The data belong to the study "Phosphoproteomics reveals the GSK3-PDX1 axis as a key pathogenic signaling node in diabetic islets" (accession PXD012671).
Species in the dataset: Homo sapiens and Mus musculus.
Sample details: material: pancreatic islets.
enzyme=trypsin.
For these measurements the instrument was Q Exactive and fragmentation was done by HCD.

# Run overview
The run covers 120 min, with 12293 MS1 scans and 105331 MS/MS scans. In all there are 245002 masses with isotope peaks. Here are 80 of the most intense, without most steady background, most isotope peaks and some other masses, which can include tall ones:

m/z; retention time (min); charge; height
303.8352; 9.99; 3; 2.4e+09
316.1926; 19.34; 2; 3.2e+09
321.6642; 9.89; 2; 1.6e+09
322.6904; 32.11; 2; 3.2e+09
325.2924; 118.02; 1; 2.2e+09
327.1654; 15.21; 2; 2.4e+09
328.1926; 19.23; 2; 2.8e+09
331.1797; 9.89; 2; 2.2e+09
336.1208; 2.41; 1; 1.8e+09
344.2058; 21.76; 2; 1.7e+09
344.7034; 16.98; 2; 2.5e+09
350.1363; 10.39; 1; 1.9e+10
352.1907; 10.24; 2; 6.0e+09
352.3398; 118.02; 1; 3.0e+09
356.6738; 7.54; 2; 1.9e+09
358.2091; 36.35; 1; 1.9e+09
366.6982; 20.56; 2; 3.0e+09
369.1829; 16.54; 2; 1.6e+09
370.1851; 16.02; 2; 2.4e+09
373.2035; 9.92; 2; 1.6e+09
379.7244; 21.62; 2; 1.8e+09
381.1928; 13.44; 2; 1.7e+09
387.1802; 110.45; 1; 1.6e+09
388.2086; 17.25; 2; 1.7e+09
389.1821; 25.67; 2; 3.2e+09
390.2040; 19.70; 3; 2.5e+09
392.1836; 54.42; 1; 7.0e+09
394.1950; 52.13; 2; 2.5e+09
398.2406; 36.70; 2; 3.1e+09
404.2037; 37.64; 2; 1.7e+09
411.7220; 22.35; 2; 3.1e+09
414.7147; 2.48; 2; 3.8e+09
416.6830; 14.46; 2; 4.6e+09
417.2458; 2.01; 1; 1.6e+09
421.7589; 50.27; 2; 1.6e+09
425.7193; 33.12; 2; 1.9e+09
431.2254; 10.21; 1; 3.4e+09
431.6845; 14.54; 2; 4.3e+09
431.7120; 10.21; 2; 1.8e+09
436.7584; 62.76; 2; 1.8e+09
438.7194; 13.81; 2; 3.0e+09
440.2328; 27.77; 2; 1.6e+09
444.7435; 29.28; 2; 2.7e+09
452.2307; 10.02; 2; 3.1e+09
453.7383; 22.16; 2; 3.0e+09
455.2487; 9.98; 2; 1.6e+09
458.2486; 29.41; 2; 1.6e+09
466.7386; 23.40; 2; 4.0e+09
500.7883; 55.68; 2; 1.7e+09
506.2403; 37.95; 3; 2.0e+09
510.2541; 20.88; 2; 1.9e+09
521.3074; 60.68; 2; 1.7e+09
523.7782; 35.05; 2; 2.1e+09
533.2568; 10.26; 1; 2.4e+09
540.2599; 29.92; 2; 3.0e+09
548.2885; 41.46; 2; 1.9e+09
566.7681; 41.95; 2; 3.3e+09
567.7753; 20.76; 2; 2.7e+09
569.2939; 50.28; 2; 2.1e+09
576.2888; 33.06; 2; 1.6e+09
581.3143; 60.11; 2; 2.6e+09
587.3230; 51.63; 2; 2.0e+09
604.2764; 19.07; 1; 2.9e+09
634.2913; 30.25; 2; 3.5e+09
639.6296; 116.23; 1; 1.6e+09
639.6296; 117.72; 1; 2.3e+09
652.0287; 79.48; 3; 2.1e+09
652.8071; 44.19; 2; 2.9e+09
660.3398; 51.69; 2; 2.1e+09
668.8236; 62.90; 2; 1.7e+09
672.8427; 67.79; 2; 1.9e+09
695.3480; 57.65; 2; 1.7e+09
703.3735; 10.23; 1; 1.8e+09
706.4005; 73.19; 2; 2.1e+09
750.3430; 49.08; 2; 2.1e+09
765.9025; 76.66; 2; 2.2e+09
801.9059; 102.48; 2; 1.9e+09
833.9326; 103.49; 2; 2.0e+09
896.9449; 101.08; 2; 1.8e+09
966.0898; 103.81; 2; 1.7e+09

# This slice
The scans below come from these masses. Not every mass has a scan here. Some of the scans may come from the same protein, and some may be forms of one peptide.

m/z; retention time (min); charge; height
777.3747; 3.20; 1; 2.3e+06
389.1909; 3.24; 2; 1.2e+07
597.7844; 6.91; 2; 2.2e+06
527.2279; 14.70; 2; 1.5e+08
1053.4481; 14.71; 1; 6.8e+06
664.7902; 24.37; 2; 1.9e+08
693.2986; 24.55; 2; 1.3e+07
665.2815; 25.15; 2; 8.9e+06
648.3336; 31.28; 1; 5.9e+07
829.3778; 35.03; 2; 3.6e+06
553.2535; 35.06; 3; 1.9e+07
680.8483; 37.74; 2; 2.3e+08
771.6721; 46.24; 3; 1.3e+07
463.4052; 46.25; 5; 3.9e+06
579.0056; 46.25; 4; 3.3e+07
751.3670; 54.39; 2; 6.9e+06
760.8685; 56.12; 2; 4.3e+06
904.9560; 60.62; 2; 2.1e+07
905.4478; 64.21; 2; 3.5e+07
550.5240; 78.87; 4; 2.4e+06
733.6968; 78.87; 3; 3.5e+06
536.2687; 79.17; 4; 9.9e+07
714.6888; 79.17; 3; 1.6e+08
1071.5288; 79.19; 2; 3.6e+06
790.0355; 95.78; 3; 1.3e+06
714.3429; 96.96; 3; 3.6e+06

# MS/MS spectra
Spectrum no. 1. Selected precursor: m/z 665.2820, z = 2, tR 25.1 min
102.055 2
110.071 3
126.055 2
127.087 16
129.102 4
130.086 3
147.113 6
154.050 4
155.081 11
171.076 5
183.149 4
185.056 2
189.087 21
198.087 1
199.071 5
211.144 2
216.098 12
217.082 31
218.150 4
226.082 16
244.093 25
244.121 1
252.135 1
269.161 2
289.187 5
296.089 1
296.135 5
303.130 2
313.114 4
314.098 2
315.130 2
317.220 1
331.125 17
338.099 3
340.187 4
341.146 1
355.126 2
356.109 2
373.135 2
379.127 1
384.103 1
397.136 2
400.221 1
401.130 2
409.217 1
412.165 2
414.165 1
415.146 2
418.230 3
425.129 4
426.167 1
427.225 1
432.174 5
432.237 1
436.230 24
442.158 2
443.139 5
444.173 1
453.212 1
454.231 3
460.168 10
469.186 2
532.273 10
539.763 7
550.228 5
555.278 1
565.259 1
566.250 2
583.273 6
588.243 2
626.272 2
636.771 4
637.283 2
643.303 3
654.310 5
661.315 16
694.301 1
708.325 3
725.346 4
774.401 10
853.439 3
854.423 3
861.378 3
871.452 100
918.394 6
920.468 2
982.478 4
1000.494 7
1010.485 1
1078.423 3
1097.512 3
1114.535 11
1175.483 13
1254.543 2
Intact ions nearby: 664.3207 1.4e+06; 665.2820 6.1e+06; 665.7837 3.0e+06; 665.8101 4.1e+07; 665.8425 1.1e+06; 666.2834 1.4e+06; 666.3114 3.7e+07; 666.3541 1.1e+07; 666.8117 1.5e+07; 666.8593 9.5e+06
Proposed peptide: GPPC(cam)GPVN(deam)C(cam)NEK (confidence 0.85)
Source protein: Proteasome activator complex subunit 1 (PSME1, Q06323)
Fragment ions: y1 = 147.113, y4 = 550.228, y7 = 861.378, y8 = 918.394, y9 = 1078.423, y10 = 1175.483, y10^2 = 588.243, y11^2 = 636.771, b2 = 155.081, b3 = 252.135, b4 = 412.165, b5 = 469.186, y1-18 = 129.102, y1-17 = 130.086, a2 = 127.087, immonium E = 102.055

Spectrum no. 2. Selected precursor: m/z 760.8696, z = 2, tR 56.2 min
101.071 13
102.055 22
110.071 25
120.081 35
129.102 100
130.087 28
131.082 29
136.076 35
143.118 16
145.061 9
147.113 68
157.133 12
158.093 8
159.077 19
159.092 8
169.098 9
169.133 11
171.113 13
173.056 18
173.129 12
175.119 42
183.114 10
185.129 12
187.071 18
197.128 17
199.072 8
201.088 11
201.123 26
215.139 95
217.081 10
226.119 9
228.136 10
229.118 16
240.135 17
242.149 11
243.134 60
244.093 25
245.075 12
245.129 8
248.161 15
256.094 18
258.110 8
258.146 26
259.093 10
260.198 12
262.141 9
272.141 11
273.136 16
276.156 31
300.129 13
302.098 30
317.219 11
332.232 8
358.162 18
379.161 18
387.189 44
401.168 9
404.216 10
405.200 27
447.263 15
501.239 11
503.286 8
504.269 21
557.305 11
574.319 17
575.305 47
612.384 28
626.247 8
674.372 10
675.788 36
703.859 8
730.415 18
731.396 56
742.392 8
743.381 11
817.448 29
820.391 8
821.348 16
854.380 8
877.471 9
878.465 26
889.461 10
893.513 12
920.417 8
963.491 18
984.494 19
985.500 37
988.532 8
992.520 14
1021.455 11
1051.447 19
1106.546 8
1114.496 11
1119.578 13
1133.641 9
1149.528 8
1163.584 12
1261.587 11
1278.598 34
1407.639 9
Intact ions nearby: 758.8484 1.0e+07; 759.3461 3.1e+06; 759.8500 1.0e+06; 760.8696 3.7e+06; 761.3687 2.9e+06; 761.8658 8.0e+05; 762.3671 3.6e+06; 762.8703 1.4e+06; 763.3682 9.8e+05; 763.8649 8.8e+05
Proposed peptide: IEDGNNFGVAVQ(deam)EK (confidence 0.98)
Source protein: Proteasome activator complex subunit 1 (PSME1, Q06323)
Fragment ions: y1 = 147.113, y2 = 276.156, y3 = 405.200, y4 = 504.269, y5 = 575.305, y6 = 674.372, y7 = 731.396, y8 = 878.465, y9 = 992.520, y10 = 1106.546, y11 = 1163.584, y12 = 1278.598, y13 = 1407.639, b2 = 243.134, b3 = 358.162, y1-18 = 129.102, y1-17 = 130.087, y2-18 = 258.146, y3-18 = 387.189, y12-17 = 1261.587, b6-17 = 626.247, a2 = 215.139, internal-GVA = 228.136, internal-EDG = 302.098, immonium E = 102.055, immonium F = 120.081

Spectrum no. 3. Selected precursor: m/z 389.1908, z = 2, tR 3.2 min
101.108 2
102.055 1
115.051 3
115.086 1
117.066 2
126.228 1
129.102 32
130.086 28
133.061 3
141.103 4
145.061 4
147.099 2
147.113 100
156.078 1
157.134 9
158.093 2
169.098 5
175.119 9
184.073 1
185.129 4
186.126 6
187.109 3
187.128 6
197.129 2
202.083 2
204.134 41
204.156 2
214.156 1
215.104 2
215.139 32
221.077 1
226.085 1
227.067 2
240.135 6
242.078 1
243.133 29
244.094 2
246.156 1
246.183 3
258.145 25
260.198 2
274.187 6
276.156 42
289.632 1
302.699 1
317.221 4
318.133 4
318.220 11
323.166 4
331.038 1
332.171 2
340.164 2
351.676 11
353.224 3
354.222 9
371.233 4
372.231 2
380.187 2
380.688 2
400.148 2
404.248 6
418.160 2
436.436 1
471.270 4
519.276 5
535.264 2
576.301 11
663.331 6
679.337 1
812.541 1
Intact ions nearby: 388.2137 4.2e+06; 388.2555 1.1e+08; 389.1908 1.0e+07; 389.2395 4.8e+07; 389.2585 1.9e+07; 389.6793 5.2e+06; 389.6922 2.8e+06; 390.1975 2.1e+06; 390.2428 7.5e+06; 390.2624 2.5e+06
Proposed peptide: GGSGDSAVK (confidence 0.99)
Source protein: Eukaryotic translation initiation factor 3 subunit H (EIF3H, O15372)
Fragment ions: y1 = 147.113, y2 = 246.183, y3 = 317.221, y4 = 404.248, y5 = 519.276, y6 = 576.301, y7 = 663.331, y7^2 = 332.171, b2 = 115.051, b3 = 202.083, y1-18 = 129.102, y1-17 = 130.086, y7-18^2 = 323.166, y8-18^2 = 351.676, b3-18 = 184.073, p-18^2 = 380.187, internal-SAV-18 = 240.135, internal-SAV = 258.145, immonium K = 101.108

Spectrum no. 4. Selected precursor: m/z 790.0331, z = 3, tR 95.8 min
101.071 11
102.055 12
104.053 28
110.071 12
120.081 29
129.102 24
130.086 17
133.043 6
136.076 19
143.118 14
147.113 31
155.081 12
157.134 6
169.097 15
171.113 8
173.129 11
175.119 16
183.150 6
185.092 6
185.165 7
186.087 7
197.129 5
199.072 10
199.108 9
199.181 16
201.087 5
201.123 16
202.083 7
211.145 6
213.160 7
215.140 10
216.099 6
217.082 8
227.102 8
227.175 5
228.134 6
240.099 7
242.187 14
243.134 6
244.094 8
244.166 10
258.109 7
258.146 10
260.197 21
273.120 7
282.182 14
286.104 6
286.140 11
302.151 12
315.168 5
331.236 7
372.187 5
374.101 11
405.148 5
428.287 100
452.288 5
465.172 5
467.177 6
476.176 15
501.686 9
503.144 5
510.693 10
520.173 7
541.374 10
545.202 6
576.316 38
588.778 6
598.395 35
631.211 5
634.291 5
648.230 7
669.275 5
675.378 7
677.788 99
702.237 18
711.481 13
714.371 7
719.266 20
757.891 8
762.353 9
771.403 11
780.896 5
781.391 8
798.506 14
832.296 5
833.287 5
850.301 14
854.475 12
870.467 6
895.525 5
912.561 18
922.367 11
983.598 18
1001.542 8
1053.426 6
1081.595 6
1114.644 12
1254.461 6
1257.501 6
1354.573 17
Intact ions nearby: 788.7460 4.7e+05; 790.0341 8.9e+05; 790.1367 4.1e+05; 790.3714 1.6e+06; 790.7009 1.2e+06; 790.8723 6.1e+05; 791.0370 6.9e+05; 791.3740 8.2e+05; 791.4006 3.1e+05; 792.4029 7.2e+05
Proposed peptide: QDM(ox)EQAMTSSEMANSLGLPALK (confidence 0.99)
Source protein: ADP-ribosylation factor-like protein 1 (ARL1, P40616)
Fragment ions: y1 = 147.113, y2 = 260.197, y3 = 331.236, y4 = 428.287, y5 = 541.374, y6 = 598.395, y7 = 711.481, y8 = 798.506, y9 = 912.561, y10 = 983.598, y11 = 1114.644, b2 = 244.094, b4 = 520.173, b5 = 648.230, b6 = 719.266, b7 = 850.301, b11 = 1254.461, y1-18 = 129.102, y1-17 = 130.086, y2-18 = 242.187, y9-17 = 895.525, b3-17 = 374.101, b4-17 = 503.144, b5-17 = 631.211, b6-17 = 702.237, b7-18 = 832.296, b7-17 = 833.287, a1 = 101.071, a2 = 216.099, internal-SLG = 258.146, internal-ANS = 273.120, internal-LPA = 282.182, internal-NSL = 315.168, internal-NSLG = 372.187, internal-M(ox)EQ = 405.148, immonium E = 102.055, immonium M = 104.053

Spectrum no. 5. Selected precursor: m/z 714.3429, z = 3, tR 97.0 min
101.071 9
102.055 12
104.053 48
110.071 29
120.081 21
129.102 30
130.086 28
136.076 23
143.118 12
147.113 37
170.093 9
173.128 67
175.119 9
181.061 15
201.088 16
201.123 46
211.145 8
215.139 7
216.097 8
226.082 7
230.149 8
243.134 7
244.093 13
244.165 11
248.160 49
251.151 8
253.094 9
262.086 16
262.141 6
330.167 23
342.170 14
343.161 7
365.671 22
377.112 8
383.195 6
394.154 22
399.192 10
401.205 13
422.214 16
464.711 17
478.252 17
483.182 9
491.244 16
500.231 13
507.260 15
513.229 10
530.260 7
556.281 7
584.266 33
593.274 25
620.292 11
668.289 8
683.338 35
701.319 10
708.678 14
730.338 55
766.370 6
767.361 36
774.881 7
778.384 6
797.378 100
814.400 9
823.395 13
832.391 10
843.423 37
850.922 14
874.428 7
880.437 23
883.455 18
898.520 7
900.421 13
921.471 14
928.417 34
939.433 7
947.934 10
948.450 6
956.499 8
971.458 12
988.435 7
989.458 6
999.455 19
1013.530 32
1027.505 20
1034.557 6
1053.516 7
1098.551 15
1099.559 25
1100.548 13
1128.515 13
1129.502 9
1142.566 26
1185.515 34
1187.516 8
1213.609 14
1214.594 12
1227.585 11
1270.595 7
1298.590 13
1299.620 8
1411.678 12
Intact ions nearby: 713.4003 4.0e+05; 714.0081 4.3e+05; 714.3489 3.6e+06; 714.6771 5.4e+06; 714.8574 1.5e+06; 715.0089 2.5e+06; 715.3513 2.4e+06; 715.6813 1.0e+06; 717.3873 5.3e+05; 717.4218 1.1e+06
Proposed peptide: ERVEAVN(-nh3)M(ox)AEGIIHDTETK (confidence 0.65)
Source protein: Stress-70 protein, mitochondrial (HSPA9, P38646), if the peptide is right
Fragment ions: y1 = 147.113, y2 = 248.160, y4 = 478.252, y5 = 593.274, y6 = 730.338, y6^2 = 365.671, y7 = 843.423, y7^2 = 422.214, y8 = 956.499, y9 = 1013.530, y9^2 = 507.260, y10 = 1142.566, y11 = 1213.609, y15^2 = 814.400, b8 = 928.417, b8^2 = 464.711, b9 = 999.455, b9^2 = 500.231, b10 = 1128.515, b11 = 1185.515, b12 = 1298.590, b13 = 1411.678, b14^2 = 774.881, b15^2 = 832.391, y1-18 = 129.102, y1-17 = 130.086, y2-18 = 230.149, b11-18^2 = 584.266, b14-17^2 = 766.370, b15-18^2 = 823.395, b18-17^2 = 989.458, a1 = 102.055, a8 = 900.421, a9 = 971.458, p-17^3 = 708.678, internal-EA = 201.088, internal-IH = 251.151, internal-HD = 253.094, internal-HDTE = 483.182, immonium M = 104.053, immonium H = 110.071

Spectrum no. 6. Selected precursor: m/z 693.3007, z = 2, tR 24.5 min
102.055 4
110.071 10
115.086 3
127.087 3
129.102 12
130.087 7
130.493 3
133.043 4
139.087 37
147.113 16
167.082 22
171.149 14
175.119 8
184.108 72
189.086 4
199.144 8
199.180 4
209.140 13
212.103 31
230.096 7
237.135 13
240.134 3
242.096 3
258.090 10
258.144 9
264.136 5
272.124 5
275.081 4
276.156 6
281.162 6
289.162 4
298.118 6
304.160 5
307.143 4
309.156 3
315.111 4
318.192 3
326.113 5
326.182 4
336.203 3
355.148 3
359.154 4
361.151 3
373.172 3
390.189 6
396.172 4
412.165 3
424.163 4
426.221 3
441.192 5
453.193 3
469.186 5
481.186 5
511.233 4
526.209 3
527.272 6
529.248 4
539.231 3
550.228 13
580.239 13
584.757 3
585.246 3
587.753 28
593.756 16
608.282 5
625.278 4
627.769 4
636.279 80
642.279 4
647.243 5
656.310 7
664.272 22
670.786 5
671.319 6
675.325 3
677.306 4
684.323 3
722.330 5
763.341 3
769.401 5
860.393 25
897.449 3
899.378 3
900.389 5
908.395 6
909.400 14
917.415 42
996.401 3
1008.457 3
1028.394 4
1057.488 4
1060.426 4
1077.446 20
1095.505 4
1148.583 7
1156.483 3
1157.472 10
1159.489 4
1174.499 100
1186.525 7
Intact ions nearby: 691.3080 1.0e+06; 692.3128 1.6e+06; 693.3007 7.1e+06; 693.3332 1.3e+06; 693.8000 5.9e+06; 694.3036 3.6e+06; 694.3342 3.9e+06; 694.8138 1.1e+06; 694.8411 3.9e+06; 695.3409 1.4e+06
Relative to scan 1, this peptide measures about 56.04 Da heavier. Shared peaks include scan 1's y1 and y4. Shifted by that mass: that scan's y7 to 917.415 (y8 here).
Proposed peptide: (cam)-GPPC(cam)GPVNC(cam)NEK (confidence 0.80)
Source protein: Proteasome activator complex subunit 1 (PSME1, Q06323), if the peptide is right
Fragment ions: y1 = 147.113, y2 = 276.156, y4 = 550.228, y5 = 664.272, y6 = 763.341, y7 = 860.393, y8 = 917.415, y9 = 1077.446, y9^2 = 539.231, y10 = 1174.499, y10^2 = 587.753, y11^2 = 636.279, b2 = 212.103, b3 = 309.156, b4 = 469.186, b5 = 526.209, b7 = 722.330, b9 = 996.401, y1-18 = 129.102, y1-17 = 130.087, y2-18 = 258.144, y3-17 = 373.172, y5-17 = 647.243, y8-17 = 900.389, y9-17 = 1060.426, y10-18 = 1156.483, y10-17 = 1157.472, y11-17^2 = 627.769, a2 = 184.108, a3 = 281.162, a4 = 441.192, internal-PC(cam)-28 = 230.096, internal-PC(cam) = 258.090, internal-NC(cam) = 275.081, internal-PC(cam)G = 315.111, internal-PPC(cam)G = 412.165, internal-PC(cam)GPV = 511.233, internal-PVNC(cam)N = 585.246, internal-PPC(cam)GPV = 608.282, internal-PC(cam)GPVN = 625.278, immonium E = 102.055, immonium C(cam) = 133.043

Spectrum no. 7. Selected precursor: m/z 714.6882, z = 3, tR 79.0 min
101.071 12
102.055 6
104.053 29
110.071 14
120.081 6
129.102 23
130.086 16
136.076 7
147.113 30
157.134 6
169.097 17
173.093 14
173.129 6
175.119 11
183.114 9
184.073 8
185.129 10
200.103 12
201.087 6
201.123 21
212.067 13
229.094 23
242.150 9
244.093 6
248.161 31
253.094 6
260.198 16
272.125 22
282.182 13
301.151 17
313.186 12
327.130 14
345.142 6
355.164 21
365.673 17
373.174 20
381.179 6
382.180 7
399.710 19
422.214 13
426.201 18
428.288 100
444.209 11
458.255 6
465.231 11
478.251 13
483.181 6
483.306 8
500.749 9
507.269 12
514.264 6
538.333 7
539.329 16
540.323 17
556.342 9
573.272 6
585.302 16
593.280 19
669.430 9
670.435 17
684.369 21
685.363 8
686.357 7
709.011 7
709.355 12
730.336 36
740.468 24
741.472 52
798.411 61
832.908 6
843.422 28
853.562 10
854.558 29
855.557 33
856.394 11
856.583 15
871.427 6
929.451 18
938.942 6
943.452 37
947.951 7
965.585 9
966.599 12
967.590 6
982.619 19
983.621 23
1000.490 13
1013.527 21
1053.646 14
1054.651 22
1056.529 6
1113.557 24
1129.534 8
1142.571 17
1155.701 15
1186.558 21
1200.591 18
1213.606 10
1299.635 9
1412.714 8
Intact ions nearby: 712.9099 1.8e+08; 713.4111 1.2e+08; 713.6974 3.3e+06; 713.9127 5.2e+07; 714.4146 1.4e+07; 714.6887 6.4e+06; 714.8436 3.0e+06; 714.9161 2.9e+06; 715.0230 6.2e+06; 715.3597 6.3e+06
Proposed peptide: ERVEAVNMAEGIIHDTETK (confidence 0.98)
Source protein: Stress-70 protein, mitochondrial (HSPA9, P38646)
Fragment ions: y1 = 147.113, y2 = 248.161, y4 = 478.251, y5 = 593.280, y6 = 730.336, y6^2 = 365.673, y7 = 843.422, y7^2 = 422.214, y9 = 1013.527, y9^2 = 507.269, y10 = 1142.571, y11 = 1213.606, b4 = 514.264, b5 = 585.302, b6 = 684.369, b7 = 798.411, b7^2 = 399.710, b8 = 929.451, b8^2 = 465.231, b9 = 1000.490, b9^2 = 500.749, b10 = 1129.534, b11 = 1186.558, b12 = 1299.635, b13 = 1412.714, b15^2 = 832.908, b17^2 = 947.951, y1-18 = 129.102, y1-17 = 130.086, b17-18^2 = 938.942, a1 = 102.055, p-17^3 = 709.011, internal-HDTE = 483.181, immonium M = 104.053, immonium H = 110.071
Likely also present: NNSGLSFEELYR/2 at m/z 714.84, with y1 = 175.119, b2 = 229.094, y5 = 709.355, y7 = 943.452, y9 = 1113.557, y10 = 1200.591

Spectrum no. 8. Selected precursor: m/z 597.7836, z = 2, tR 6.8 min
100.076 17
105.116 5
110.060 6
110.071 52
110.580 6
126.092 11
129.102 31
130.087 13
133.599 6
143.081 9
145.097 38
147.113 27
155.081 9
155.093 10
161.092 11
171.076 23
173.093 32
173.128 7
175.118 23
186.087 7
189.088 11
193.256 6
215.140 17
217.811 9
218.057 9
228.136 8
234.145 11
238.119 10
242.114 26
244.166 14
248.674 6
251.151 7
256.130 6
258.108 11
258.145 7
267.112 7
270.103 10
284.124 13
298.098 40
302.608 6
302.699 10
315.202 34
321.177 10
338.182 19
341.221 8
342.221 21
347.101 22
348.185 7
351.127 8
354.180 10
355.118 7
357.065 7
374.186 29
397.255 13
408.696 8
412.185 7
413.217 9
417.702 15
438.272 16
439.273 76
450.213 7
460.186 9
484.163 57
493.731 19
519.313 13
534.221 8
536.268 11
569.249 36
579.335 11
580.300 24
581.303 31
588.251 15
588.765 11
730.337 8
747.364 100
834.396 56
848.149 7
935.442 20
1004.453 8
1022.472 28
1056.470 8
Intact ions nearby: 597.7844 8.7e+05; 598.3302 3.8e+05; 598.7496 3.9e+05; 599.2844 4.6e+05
Proposed peptide: ATSTSPNSQSSK (confidence 0.99)
Source protein: Protein PRRC2C (PRRC2C, Q9Y520)
Fragment ions: y1 = 147.113, y2 = 234.145, y3 = 321.177, y5 = 536.268, y7 = 747.364, y7^2 = 374.186, y8 = 834.396, y8^2 = 417.702, y9 = 935.442, y10 = 1022.472, b2 = 173.093, y1-18 = 129.102, y1-17 = 130.087, y7-17 = 730.337, y8-18^2 = 408.696, b2-18 = 155.081, b3-18 = 242.114, a2 = 145.097

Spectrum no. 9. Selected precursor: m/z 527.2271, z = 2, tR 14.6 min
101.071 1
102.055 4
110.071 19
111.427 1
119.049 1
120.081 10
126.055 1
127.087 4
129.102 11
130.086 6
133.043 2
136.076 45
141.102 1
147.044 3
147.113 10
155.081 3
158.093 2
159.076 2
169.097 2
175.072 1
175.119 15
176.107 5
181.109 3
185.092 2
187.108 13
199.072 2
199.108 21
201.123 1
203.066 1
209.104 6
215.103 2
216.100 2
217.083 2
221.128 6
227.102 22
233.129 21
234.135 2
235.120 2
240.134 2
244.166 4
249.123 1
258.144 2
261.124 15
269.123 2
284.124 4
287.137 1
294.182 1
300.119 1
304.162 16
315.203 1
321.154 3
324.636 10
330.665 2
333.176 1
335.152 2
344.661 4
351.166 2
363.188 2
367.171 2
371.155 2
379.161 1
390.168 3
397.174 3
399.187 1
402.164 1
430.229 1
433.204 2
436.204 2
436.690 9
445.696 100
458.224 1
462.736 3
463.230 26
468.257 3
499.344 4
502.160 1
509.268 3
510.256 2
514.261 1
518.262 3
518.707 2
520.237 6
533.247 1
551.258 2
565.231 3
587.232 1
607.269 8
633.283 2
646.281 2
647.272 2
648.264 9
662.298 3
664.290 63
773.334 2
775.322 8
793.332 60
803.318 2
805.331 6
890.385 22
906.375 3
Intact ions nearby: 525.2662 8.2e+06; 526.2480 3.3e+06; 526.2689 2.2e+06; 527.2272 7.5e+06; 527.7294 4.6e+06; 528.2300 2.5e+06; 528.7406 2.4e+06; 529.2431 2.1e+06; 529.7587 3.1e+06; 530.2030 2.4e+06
Proposed peptide: YPEGSSEER (confidence 0.99)
Source protein: Protein-glutamine gamma-glutamyltransferase 2 (TGM2, P21980) (or a close relative)
Fragment ions: y1 = 175.119, y2 = 304.162, y3 = 433.204, y4 = 520.237, y5 = 607.269, y6 = 664.290, y7 = 793.332, y7^2 = 397.174, y8 = 890.385, y8^2 = 445.696, b2 = 261.124, b3 = 390.168, y1-17 = 158.093, y2-17 = 287.137, y6-18 = 646.281, y7-18 = 775.322, y8-18^2 = 436.690, a2 = 233.129, internal-SS = 175.072, internal-SE-18 = 199.072, internal-PE-28 = 199.108, internal-SE = 217.083, internal-PE = 227.102, internal-PEG = 284.124, internal-PEGS = 371.155, internal-PEGSSE = 587.232, immonium E = 102.055, immonium Y = 136.076
Likely also present: HASAPSHVQPSDSEK/3 at m/z 526.25, with y1 = 147.113, b2 = 209.104, y3 = 363.188, b4 = 367.171, b6 = 551.258, y6 = 662.298

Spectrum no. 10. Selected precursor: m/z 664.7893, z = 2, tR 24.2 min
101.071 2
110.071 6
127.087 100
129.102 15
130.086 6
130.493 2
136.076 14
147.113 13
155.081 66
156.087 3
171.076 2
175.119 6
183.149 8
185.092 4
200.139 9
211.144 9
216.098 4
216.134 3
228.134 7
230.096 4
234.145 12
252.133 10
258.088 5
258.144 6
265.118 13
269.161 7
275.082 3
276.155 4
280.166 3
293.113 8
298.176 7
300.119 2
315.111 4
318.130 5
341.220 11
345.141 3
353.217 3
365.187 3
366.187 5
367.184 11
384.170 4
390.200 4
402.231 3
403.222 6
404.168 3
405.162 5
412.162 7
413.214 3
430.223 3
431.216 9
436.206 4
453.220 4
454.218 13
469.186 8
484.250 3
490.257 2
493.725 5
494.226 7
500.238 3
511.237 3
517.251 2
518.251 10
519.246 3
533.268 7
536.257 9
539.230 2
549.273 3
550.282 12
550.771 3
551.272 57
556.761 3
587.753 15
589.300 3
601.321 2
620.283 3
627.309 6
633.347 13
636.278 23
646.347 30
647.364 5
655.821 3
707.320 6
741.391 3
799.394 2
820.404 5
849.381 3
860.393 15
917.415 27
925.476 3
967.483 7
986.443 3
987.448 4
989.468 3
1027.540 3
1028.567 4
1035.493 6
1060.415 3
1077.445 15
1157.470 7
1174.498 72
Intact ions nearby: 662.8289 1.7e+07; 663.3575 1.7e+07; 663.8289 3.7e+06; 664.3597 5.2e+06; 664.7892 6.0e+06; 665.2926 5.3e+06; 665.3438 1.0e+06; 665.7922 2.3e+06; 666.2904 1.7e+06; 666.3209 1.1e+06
Against scan 1, this peptide measures about 0.99 Da lighter. Shared peaks include that scan's b2, b3, b4, b5 and y1. Shifted by that mass, divided by the ion's charge: that scan's y7 to 860.393, y8 to 917.415, y9 to 1077.445, y10 to 1174.498, y10^2 to 587.753.
Proposed peptide: GPPC(cam)GPVNC(cam)NEK (confidence 0.99)
Source protein: Proteasome activator complex subunit 1 (PSME1, Q06323)
Fragment ions: y1 = 147.113, y2 = 276.155, y3 = 390.200, y7 = 860.393, y8 = 917.415, y9 = 1077.445, y9^2 = 539.230, y10 = 1174.498, y10^2 = 587.753, y11^2 = 636.278, b2 = 155.081, b3 = 252.133, b4 = 412.162, b5 = 469.186, y1-18 = 129.102, y1-17 = 130.086, y2-18 = 258.144, y9-17 = 1060.415, y10-17 = 1157.470, a2 = 127.087, a4 = 384.170, internal-NC(cam) = 275.082, internal-PC(cam)G = 315.111, internal-PC(cam)GPV = 511.237, b2 M+1 = 156.087

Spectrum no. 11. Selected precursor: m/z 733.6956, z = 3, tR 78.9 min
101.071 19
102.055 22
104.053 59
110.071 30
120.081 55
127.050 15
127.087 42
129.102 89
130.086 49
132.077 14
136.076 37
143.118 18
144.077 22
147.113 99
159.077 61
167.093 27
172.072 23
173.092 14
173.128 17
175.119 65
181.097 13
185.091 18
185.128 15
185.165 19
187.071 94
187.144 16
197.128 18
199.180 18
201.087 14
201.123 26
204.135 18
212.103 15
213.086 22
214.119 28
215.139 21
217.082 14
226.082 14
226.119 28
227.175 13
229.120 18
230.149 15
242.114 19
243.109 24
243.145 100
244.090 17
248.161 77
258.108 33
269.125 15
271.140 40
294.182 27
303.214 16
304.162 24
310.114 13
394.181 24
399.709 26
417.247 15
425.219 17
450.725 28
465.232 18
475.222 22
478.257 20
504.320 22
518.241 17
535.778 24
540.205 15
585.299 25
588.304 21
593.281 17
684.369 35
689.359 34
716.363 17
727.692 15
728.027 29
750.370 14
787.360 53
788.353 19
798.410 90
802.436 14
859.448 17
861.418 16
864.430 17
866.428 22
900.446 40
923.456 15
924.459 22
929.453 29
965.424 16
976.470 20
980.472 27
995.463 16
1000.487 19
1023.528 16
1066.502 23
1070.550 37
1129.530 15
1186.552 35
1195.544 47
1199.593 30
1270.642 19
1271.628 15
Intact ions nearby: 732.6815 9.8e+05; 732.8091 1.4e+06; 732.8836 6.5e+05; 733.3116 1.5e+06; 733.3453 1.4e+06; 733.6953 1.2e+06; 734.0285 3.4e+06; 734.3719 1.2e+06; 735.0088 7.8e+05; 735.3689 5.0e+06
Against scan 7, the neutral mass is about 57.02 Da heavier. The peaks in common include that scan's b8^2, b9, b10, b11, y1, y2, y4 and y5. Moved by the same mass, divided by the ion's charge: scan 7's b15^2 to 861.418, b17^2 to 976.470, y6 to 787.360, y6^2 to 394.181, y7 to 900.446.
Proposed peptide: ERVEAVNMAEGIIH(cam)DTETK (confidence 0.90)
Source protein: Stress-70 protein, mitochondrial (HSPA9, P38646)
Fragment ions: y1 = 147.113, y2 = 248.161, y4 = 478.257, y5 = 593.281, y6 = 787.360, y6^2 = 394.181, y7 = 900.446, y7^2 = 450.725, y9 = 1070.550, y9^2 = 535.778, y10 = 1199.593, y11 = 1270.642, b5 = 585.299, b6 = 684.369, b7 = 798.410, b7^2 = 399.709, b8 = 929.453, b8^2 = 465.232, b9 = 1000.487, b10 = 1129.530, b11 = 1186.552, b15^2 = 861.418, b17^2 = 976.470, y1-18 = 129.102, y1-17 = 130.086, y2-18 = 230.149, b2-17 = 269.125, a1 = 102.055, p-18^3 = 727.692, p-17^3 = 728.027, internal-AEG = 258.108, internal-H(cam)DTE = 540.205, immonium M = 104.053, immonium H = 110.071

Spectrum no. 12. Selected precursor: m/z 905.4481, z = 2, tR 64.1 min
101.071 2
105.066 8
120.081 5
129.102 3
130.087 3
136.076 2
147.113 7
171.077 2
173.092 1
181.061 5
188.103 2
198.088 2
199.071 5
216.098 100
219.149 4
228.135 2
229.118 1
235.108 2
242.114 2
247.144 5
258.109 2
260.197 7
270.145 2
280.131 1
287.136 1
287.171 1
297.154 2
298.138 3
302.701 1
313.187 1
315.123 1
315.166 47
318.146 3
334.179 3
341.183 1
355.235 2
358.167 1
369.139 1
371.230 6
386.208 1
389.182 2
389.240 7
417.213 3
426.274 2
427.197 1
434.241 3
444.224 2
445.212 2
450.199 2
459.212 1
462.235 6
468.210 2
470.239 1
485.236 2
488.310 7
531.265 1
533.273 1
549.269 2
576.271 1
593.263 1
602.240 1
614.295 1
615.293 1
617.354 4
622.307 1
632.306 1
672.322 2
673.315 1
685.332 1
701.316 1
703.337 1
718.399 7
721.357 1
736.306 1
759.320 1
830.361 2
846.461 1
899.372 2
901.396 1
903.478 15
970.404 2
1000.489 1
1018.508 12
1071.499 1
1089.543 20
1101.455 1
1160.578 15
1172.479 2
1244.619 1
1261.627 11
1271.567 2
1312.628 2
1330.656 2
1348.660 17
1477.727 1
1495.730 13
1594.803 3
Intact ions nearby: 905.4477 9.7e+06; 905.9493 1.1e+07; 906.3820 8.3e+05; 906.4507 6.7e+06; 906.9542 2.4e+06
Proposed peptide: SQVFSTAADGQTQ(deam)VEIK (confidence 0.99)
Source protein: Stress-70 protein, mitochondrial (HSPA9, P38646)
Fragment ions: y1 = 147.113, y2 = 260.197, y3 = 389.240, y4 = 488.310, y5 = 617.354, y6 = 718.399, y7 = 846.461, y8 = 903.478, y9 = 1018.508, y10 = 1089.543, y11 = 1160.578, y12 = 1261.627, y13 = 1348.660, y14 = 1495.730, y15 = 1594.803, b2 = 216.098, b3 = 315.166, b4 = 462.235, b5 = 549.269, b7 = 721.357, y1-18 = 129.102, y1-17 = 130.087, y3-18 = 371.230, y9-18 = 1000.489, y12-18^2 = 622.307, y13-18 = 1330.656, y14-18 = 1477.727, b2-18 = 198.088, b2-17 = 199.071, b3-18 = 297.154, b3-17 = 298.138, b4-18 = 444.224, b4-17 = 445.212, b6-18 = 632.306, b7-18 = 703.337, a2 = 188.103, a3 = 287.171, a4 = 434.241, internal-TA = 173.092, internal-VF-28 = 219.149, internal-QV = 228.135, internal-Q(deam)V = 229.118, internal-FS = 235.108, internal-VF = 247.144, internal-AAD = 258.109, internal-GQT = 287.136, internal-VFS = 334.179, internal-TQ(deam)VE = 459.212, immonium Q = 101.071, immonium F = 120.081

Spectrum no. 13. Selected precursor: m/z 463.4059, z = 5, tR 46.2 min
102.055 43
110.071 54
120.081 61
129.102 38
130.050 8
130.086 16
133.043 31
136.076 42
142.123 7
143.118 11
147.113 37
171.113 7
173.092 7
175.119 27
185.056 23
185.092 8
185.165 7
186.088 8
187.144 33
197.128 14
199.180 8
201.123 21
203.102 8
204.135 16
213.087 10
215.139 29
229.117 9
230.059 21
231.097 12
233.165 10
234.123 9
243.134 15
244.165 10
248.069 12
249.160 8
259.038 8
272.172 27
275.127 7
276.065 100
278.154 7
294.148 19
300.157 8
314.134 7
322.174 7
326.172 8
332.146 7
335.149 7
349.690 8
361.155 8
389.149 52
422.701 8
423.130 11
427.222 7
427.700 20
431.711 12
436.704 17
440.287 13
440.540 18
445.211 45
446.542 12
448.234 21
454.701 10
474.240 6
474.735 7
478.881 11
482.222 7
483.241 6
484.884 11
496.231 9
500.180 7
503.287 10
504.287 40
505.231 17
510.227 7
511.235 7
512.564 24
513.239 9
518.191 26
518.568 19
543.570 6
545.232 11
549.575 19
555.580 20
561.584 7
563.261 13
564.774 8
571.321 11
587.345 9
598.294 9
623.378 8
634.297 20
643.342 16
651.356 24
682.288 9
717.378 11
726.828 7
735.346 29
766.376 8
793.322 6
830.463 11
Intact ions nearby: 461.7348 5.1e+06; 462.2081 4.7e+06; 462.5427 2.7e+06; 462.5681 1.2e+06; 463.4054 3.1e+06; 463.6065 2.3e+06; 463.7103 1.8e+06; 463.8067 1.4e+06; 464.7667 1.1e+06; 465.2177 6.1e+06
Proposed peptide: C(cam)DLELETN(deam)GRDHHTADLC(cam)R (confidence 0.90)
Source protein: Protein-glutamine gamma-glutamyltransferase 2 (TGM2, P21980)
Fragment ions: y1 = 175.119, y2 = 335.149, y3 = 448.234, y4 = 563.261, y5 = 634.297, y6 = 735.346, y7^2 = 436.704, y8^2 = 505.231, y11^3 = 446.542, y12^2 = 726.828, y12^3 = 484.884, y13^3 = 518.568, y14^3 = 561.584, b2 = 276.065, b3 = 389.149, b4 = 518.191, y7-18^2 = 427.700, y8-18^2 = 496.231, b4-18 = 500.180, a1 = 133.043, a2 = 248.069, a3 = 361.155, internal-ADL = 300.157, immonium E = 102.055, immonium H = 110.071

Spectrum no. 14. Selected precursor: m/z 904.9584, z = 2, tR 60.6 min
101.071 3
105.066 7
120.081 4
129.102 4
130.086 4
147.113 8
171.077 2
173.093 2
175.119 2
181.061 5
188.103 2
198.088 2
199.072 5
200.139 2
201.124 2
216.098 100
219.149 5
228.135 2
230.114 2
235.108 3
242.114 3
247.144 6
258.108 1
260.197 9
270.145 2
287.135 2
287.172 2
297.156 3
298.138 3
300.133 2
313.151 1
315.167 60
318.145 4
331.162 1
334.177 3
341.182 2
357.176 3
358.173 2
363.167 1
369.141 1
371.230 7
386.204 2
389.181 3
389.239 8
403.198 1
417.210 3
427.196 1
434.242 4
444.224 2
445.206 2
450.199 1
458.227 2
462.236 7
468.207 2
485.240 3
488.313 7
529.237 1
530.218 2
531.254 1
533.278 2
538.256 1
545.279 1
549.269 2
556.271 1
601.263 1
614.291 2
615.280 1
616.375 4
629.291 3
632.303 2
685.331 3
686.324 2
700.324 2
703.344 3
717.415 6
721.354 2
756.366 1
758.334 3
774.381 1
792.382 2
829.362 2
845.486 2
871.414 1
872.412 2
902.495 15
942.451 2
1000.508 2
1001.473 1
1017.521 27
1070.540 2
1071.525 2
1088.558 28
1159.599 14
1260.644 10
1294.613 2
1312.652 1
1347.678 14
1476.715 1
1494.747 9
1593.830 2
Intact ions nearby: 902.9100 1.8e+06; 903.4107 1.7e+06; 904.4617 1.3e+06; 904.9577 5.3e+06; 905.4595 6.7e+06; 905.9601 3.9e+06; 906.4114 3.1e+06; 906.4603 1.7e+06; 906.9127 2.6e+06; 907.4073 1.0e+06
Against scan 12, this peptide measures about 0.98 Da lighter. The peaks in common include scan 12's b3, b4, b5, b7, y1, y2, y3 and y4. Moved by the same mass: that scan's y6 to 717.415, y8 to 902.495, y9 to 1017.521, y10 to 1088.558, y11 to 1159.599.
Proposed peptide: SQVFSTAADGQTQVEIK (confidence 0.99)
Source protein: Stress-70 protein, mitochondrial (HSPA9, P38646)
Fragment ions: y1 = 147.113, y2 = 260.197, y3 = 389.239, y4 = 488.313, y6 = 717.415, y8 = 902.495, y9 = 1017.521, y10 = 1088.558, y11 = 1159.599, y12 = 1260.644, y13 = 1347.678, y14 = 1494.747, b2 = 216.098, b3 = 315.167, b4 = 462.236, b5 = 549.269, b7 = 721.354, y1-18 = 129.102, y1-17 = 130.086, y3-18 = 371.230, y10-18 = 1070.540, y10-17 = 1071.525, b2-18 = 198.088, b2-17 = 199.072, b3-18 = 297.156, b3-17 = 298.138, b4-18 = 444.224, b4-17 = 445.206, b5-18 = 531.254, b6-18 = 632.303, b7-18 = 703.344, b8-18 = 774.381, a2 = 188.103, a3 = 287.172, a4 = 434.242, internal-TA = 173.093, internal-QV-28 = 200.139, internal-VF-28 = 219.149, internal-QV = 228.135, internal-QT = 230.114, internal-FS = 235.108, internal-VF = 247.144, internal-AAD = 258.108, internal-GQT = 287.135, internal-STAA = 331.162, internal-VFS = 334.177, internal-QVE = 357.176, internal-QTQ = 358.173, internal-TQVE = 458.227, immonium Q = 101.071, immonium F = 120.081

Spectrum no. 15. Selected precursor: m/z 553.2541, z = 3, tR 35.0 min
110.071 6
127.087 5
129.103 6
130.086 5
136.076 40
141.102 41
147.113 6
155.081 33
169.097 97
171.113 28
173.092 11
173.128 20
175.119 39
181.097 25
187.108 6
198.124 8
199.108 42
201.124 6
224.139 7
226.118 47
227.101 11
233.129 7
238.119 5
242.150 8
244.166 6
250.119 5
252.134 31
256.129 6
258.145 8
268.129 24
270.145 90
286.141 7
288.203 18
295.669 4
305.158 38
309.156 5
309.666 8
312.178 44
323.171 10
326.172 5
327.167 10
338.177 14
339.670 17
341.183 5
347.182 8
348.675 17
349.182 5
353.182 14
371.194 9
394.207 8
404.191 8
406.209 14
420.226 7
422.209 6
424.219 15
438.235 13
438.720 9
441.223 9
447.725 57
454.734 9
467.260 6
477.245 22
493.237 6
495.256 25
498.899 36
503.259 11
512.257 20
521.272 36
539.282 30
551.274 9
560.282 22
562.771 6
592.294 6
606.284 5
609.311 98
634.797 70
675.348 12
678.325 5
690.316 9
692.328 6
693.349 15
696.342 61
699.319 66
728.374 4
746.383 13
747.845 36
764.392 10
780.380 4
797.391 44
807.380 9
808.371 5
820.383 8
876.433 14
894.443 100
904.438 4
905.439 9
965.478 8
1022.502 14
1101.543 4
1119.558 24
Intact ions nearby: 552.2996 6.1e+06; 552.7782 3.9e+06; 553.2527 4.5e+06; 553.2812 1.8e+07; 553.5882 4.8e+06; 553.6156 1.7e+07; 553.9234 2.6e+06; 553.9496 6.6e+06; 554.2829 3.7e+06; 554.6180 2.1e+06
Compared with scan 9, this peptide measures about 604.30 Da heavier. The peaks in common include that scan's y1. Moved by the same mass, divided by the ion's charge: scan 9's y7^2 to 699.319 (y12^2 here), y8^2 to 747.845 (y13^2 here).
Proposed peptide: YPEGSSEEREAFTR (confidence 0.99)
Source protein: Protein-glutamine gamma-glutamyltransferase 2 (TGM2, P21980)
Fragment ions: y1 = 175.119, y7^2 = 454.734, y9^2 = 562.771, y10^2 = 606.284, y11^2 = 634.797, y12^2 = 699.319, y13^2 = 747.845, y13^3 = 498.899, y3-17 = 406.209, y4-17 = 477.245, y12-18^2 = 690.316, a2 = 233.129, immonium Y = 136.076

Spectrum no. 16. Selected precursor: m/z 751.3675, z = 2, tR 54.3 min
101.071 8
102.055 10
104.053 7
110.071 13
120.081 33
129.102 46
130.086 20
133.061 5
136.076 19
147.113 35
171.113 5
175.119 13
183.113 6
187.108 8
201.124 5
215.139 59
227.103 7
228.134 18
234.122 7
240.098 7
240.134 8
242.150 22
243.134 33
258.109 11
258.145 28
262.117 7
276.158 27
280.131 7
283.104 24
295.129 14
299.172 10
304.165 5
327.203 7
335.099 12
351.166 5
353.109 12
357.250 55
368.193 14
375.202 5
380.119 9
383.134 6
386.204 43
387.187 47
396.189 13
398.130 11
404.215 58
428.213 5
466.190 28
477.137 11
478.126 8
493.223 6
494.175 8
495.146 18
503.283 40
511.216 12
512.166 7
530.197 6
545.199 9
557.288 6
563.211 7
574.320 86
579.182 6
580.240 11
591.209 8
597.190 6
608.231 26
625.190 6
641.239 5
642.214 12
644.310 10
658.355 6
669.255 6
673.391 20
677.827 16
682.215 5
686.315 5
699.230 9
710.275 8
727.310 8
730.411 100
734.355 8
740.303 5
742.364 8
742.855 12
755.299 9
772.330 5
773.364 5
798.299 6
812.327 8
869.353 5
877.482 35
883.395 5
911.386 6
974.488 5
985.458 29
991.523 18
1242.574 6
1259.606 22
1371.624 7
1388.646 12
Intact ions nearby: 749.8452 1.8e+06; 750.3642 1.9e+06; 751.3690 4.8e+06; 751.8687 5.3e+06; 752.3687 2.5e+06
Against scan 2, this peptide measures about 19.00 Da lighter. Shared peaks include that scan's b2, y1 and y2. Shifted by that mass: that scan's y12 to 1259.606, y13 to 1388.646.
Proposed peptide: IED(-h2o)GNNFGVAVQEK (confidence 0.85)
Source protein: Proteasome activator complex subunit 1 (PSME1, Q06323)
Fragment ions: y1 = 147.113, y2 = 276.158, y3 = 404.215, y4 = 503.283, y5 = 574.320, y6 = 673.391, y7 = 730.411, y8 = 877.482, y9 = 991.523, y12 = 1259.606, y13 = 1388.646, b2 = 243.134, b5 = 511.216, b7 = 772.330, y1-18 = 129.102, y1-17 = 130.086, y2-18 = 258.145, y3-18 = 386.204, y3-17 = 387.187, y9-17 = 974.488, y12-17 = 1242.574, y13-17 = 1371.624, y13-17^2 = 686.315, b6-17 = 608.231, b7-17 = 755.299, b8-17 = 812.327, b9-17 = 911.386, a2 = 215.139, p-18^2 = 742.364, p-17^2 = 742.855, internal-VA = 171.113, internal-VQ = 228.134, internal-QE-18 = 240.098, internal-QE = 258.109, internal-AVQ = 299.172, internal-FGV = 304.165, internal-GVAV = 327.203, internal-FGVA = 375.202, internal-D(-h2o)GNN = 383.134, internal-ED(-h2o)GN = 398.130, internal-AVQE = 428.213, immonium Q = 101.071, immonium E = 102.055, immonium F = 120.081

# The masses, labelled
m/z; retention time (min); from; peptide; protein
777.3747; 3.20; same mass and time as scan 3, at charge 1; GGSGDSAVK; EIF3H
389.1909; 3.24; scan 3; GGSGDSAVK; EIF3H
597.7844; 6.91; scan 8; ATSTSPNSQSSK; PRRC2C
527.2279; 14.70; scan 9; YPEGSSEER; TGM2 (or a close relative)
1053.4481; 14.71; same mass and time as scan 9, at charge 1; YPEGSSEER; TGM2 (or a close relative)
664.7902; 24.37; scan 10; GPPC(cam)GPVNC(cam)NEK; PSME1
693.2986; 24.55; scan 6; (cam)-GPPC(cam)GPVNC(cam)NEK (uncertain); PSME1, if the peptide is right
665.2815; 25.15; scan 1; GPPC(cam)GPVN(deam)C(cam)NEK; PSME1
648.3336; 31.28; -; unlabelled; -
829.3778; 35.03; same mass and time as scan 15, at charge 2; YPEGSSEEREAFTR; TGM2
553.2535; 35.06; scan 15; YPEGSSEEREAFTR; TGM2
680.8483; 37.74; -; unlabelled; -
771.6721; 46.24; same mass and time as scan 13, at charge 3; C(cam)DLELETN(deam)GRDHHTADLC(cam)R; TGM2
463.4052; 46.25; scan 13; C(cam)DLELETN(deam)GRDHHTADLC(cam)R; TGM2
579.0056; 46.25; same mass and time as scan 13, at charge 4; C(cam)DLELETN(deam)GRDHHTADLC(cam)R; TGM2
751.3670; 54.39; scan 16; IED(-h2o)GNNFGVAVQEK; PSME1
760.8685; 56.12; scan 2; IEDGNNFGVAVQ(deam)EK; PSME1
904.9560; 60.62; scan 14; SQVFSTAADGQTQVEIK; HSPA9
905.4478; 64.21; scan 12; SQVFSTAADGQTQ(deam)VEIK; HSPA9
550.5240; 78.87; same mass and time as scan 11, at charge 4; ERVEAVNMAEGIIH(cam)DTETK; HSPA9
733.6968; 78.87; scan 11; ERVEAVNMAEGIIH(cam)DTETK; HSPA9
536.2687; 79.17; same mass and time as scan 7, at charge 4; ERVEAVNMAEGIIHDTETK; HSPA9
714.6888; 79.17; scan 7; ERVEAVNMAEGIIHDTETK; HSPA9
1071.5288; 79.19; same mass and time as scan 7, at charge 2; ERVEAVNMAEGIIHDTETK; HSPA9
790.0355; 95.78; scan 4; QDM(ox)EQAMTSSEMANSLGLPALK; ARL1
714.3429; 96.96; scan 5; ERVEAVN(-nh3)M(ox)AEGIIHDTETK (uncertain); HSPA9, if the peptide is right

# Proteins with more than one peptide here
- Scans 1, 2, 10 and 16: 2 peptides of Proteasome activator complex subunit 1 (PSME1, Q06323). These scans cover residues 98-109 and 142-155 of its 249 residues. Scan 6 may belong here too.
- Scans 7, 11, 12 and 14: 2 peptides of Stress-70 protein, mitochondrial (HSPA9, P38646). These scans cover residues 469-485 and 577-595 of its 679 residues. Scan 5 may belong here too.
- Scans 9, 13 and 15: 3 peptides of Protein-glutamine gamma-glutamyltransferase 2 (TGM2, P21980). These scans cover residues 10-28 and 445-458 of its 687 residues. 1 of the peptides could also come from a close relative.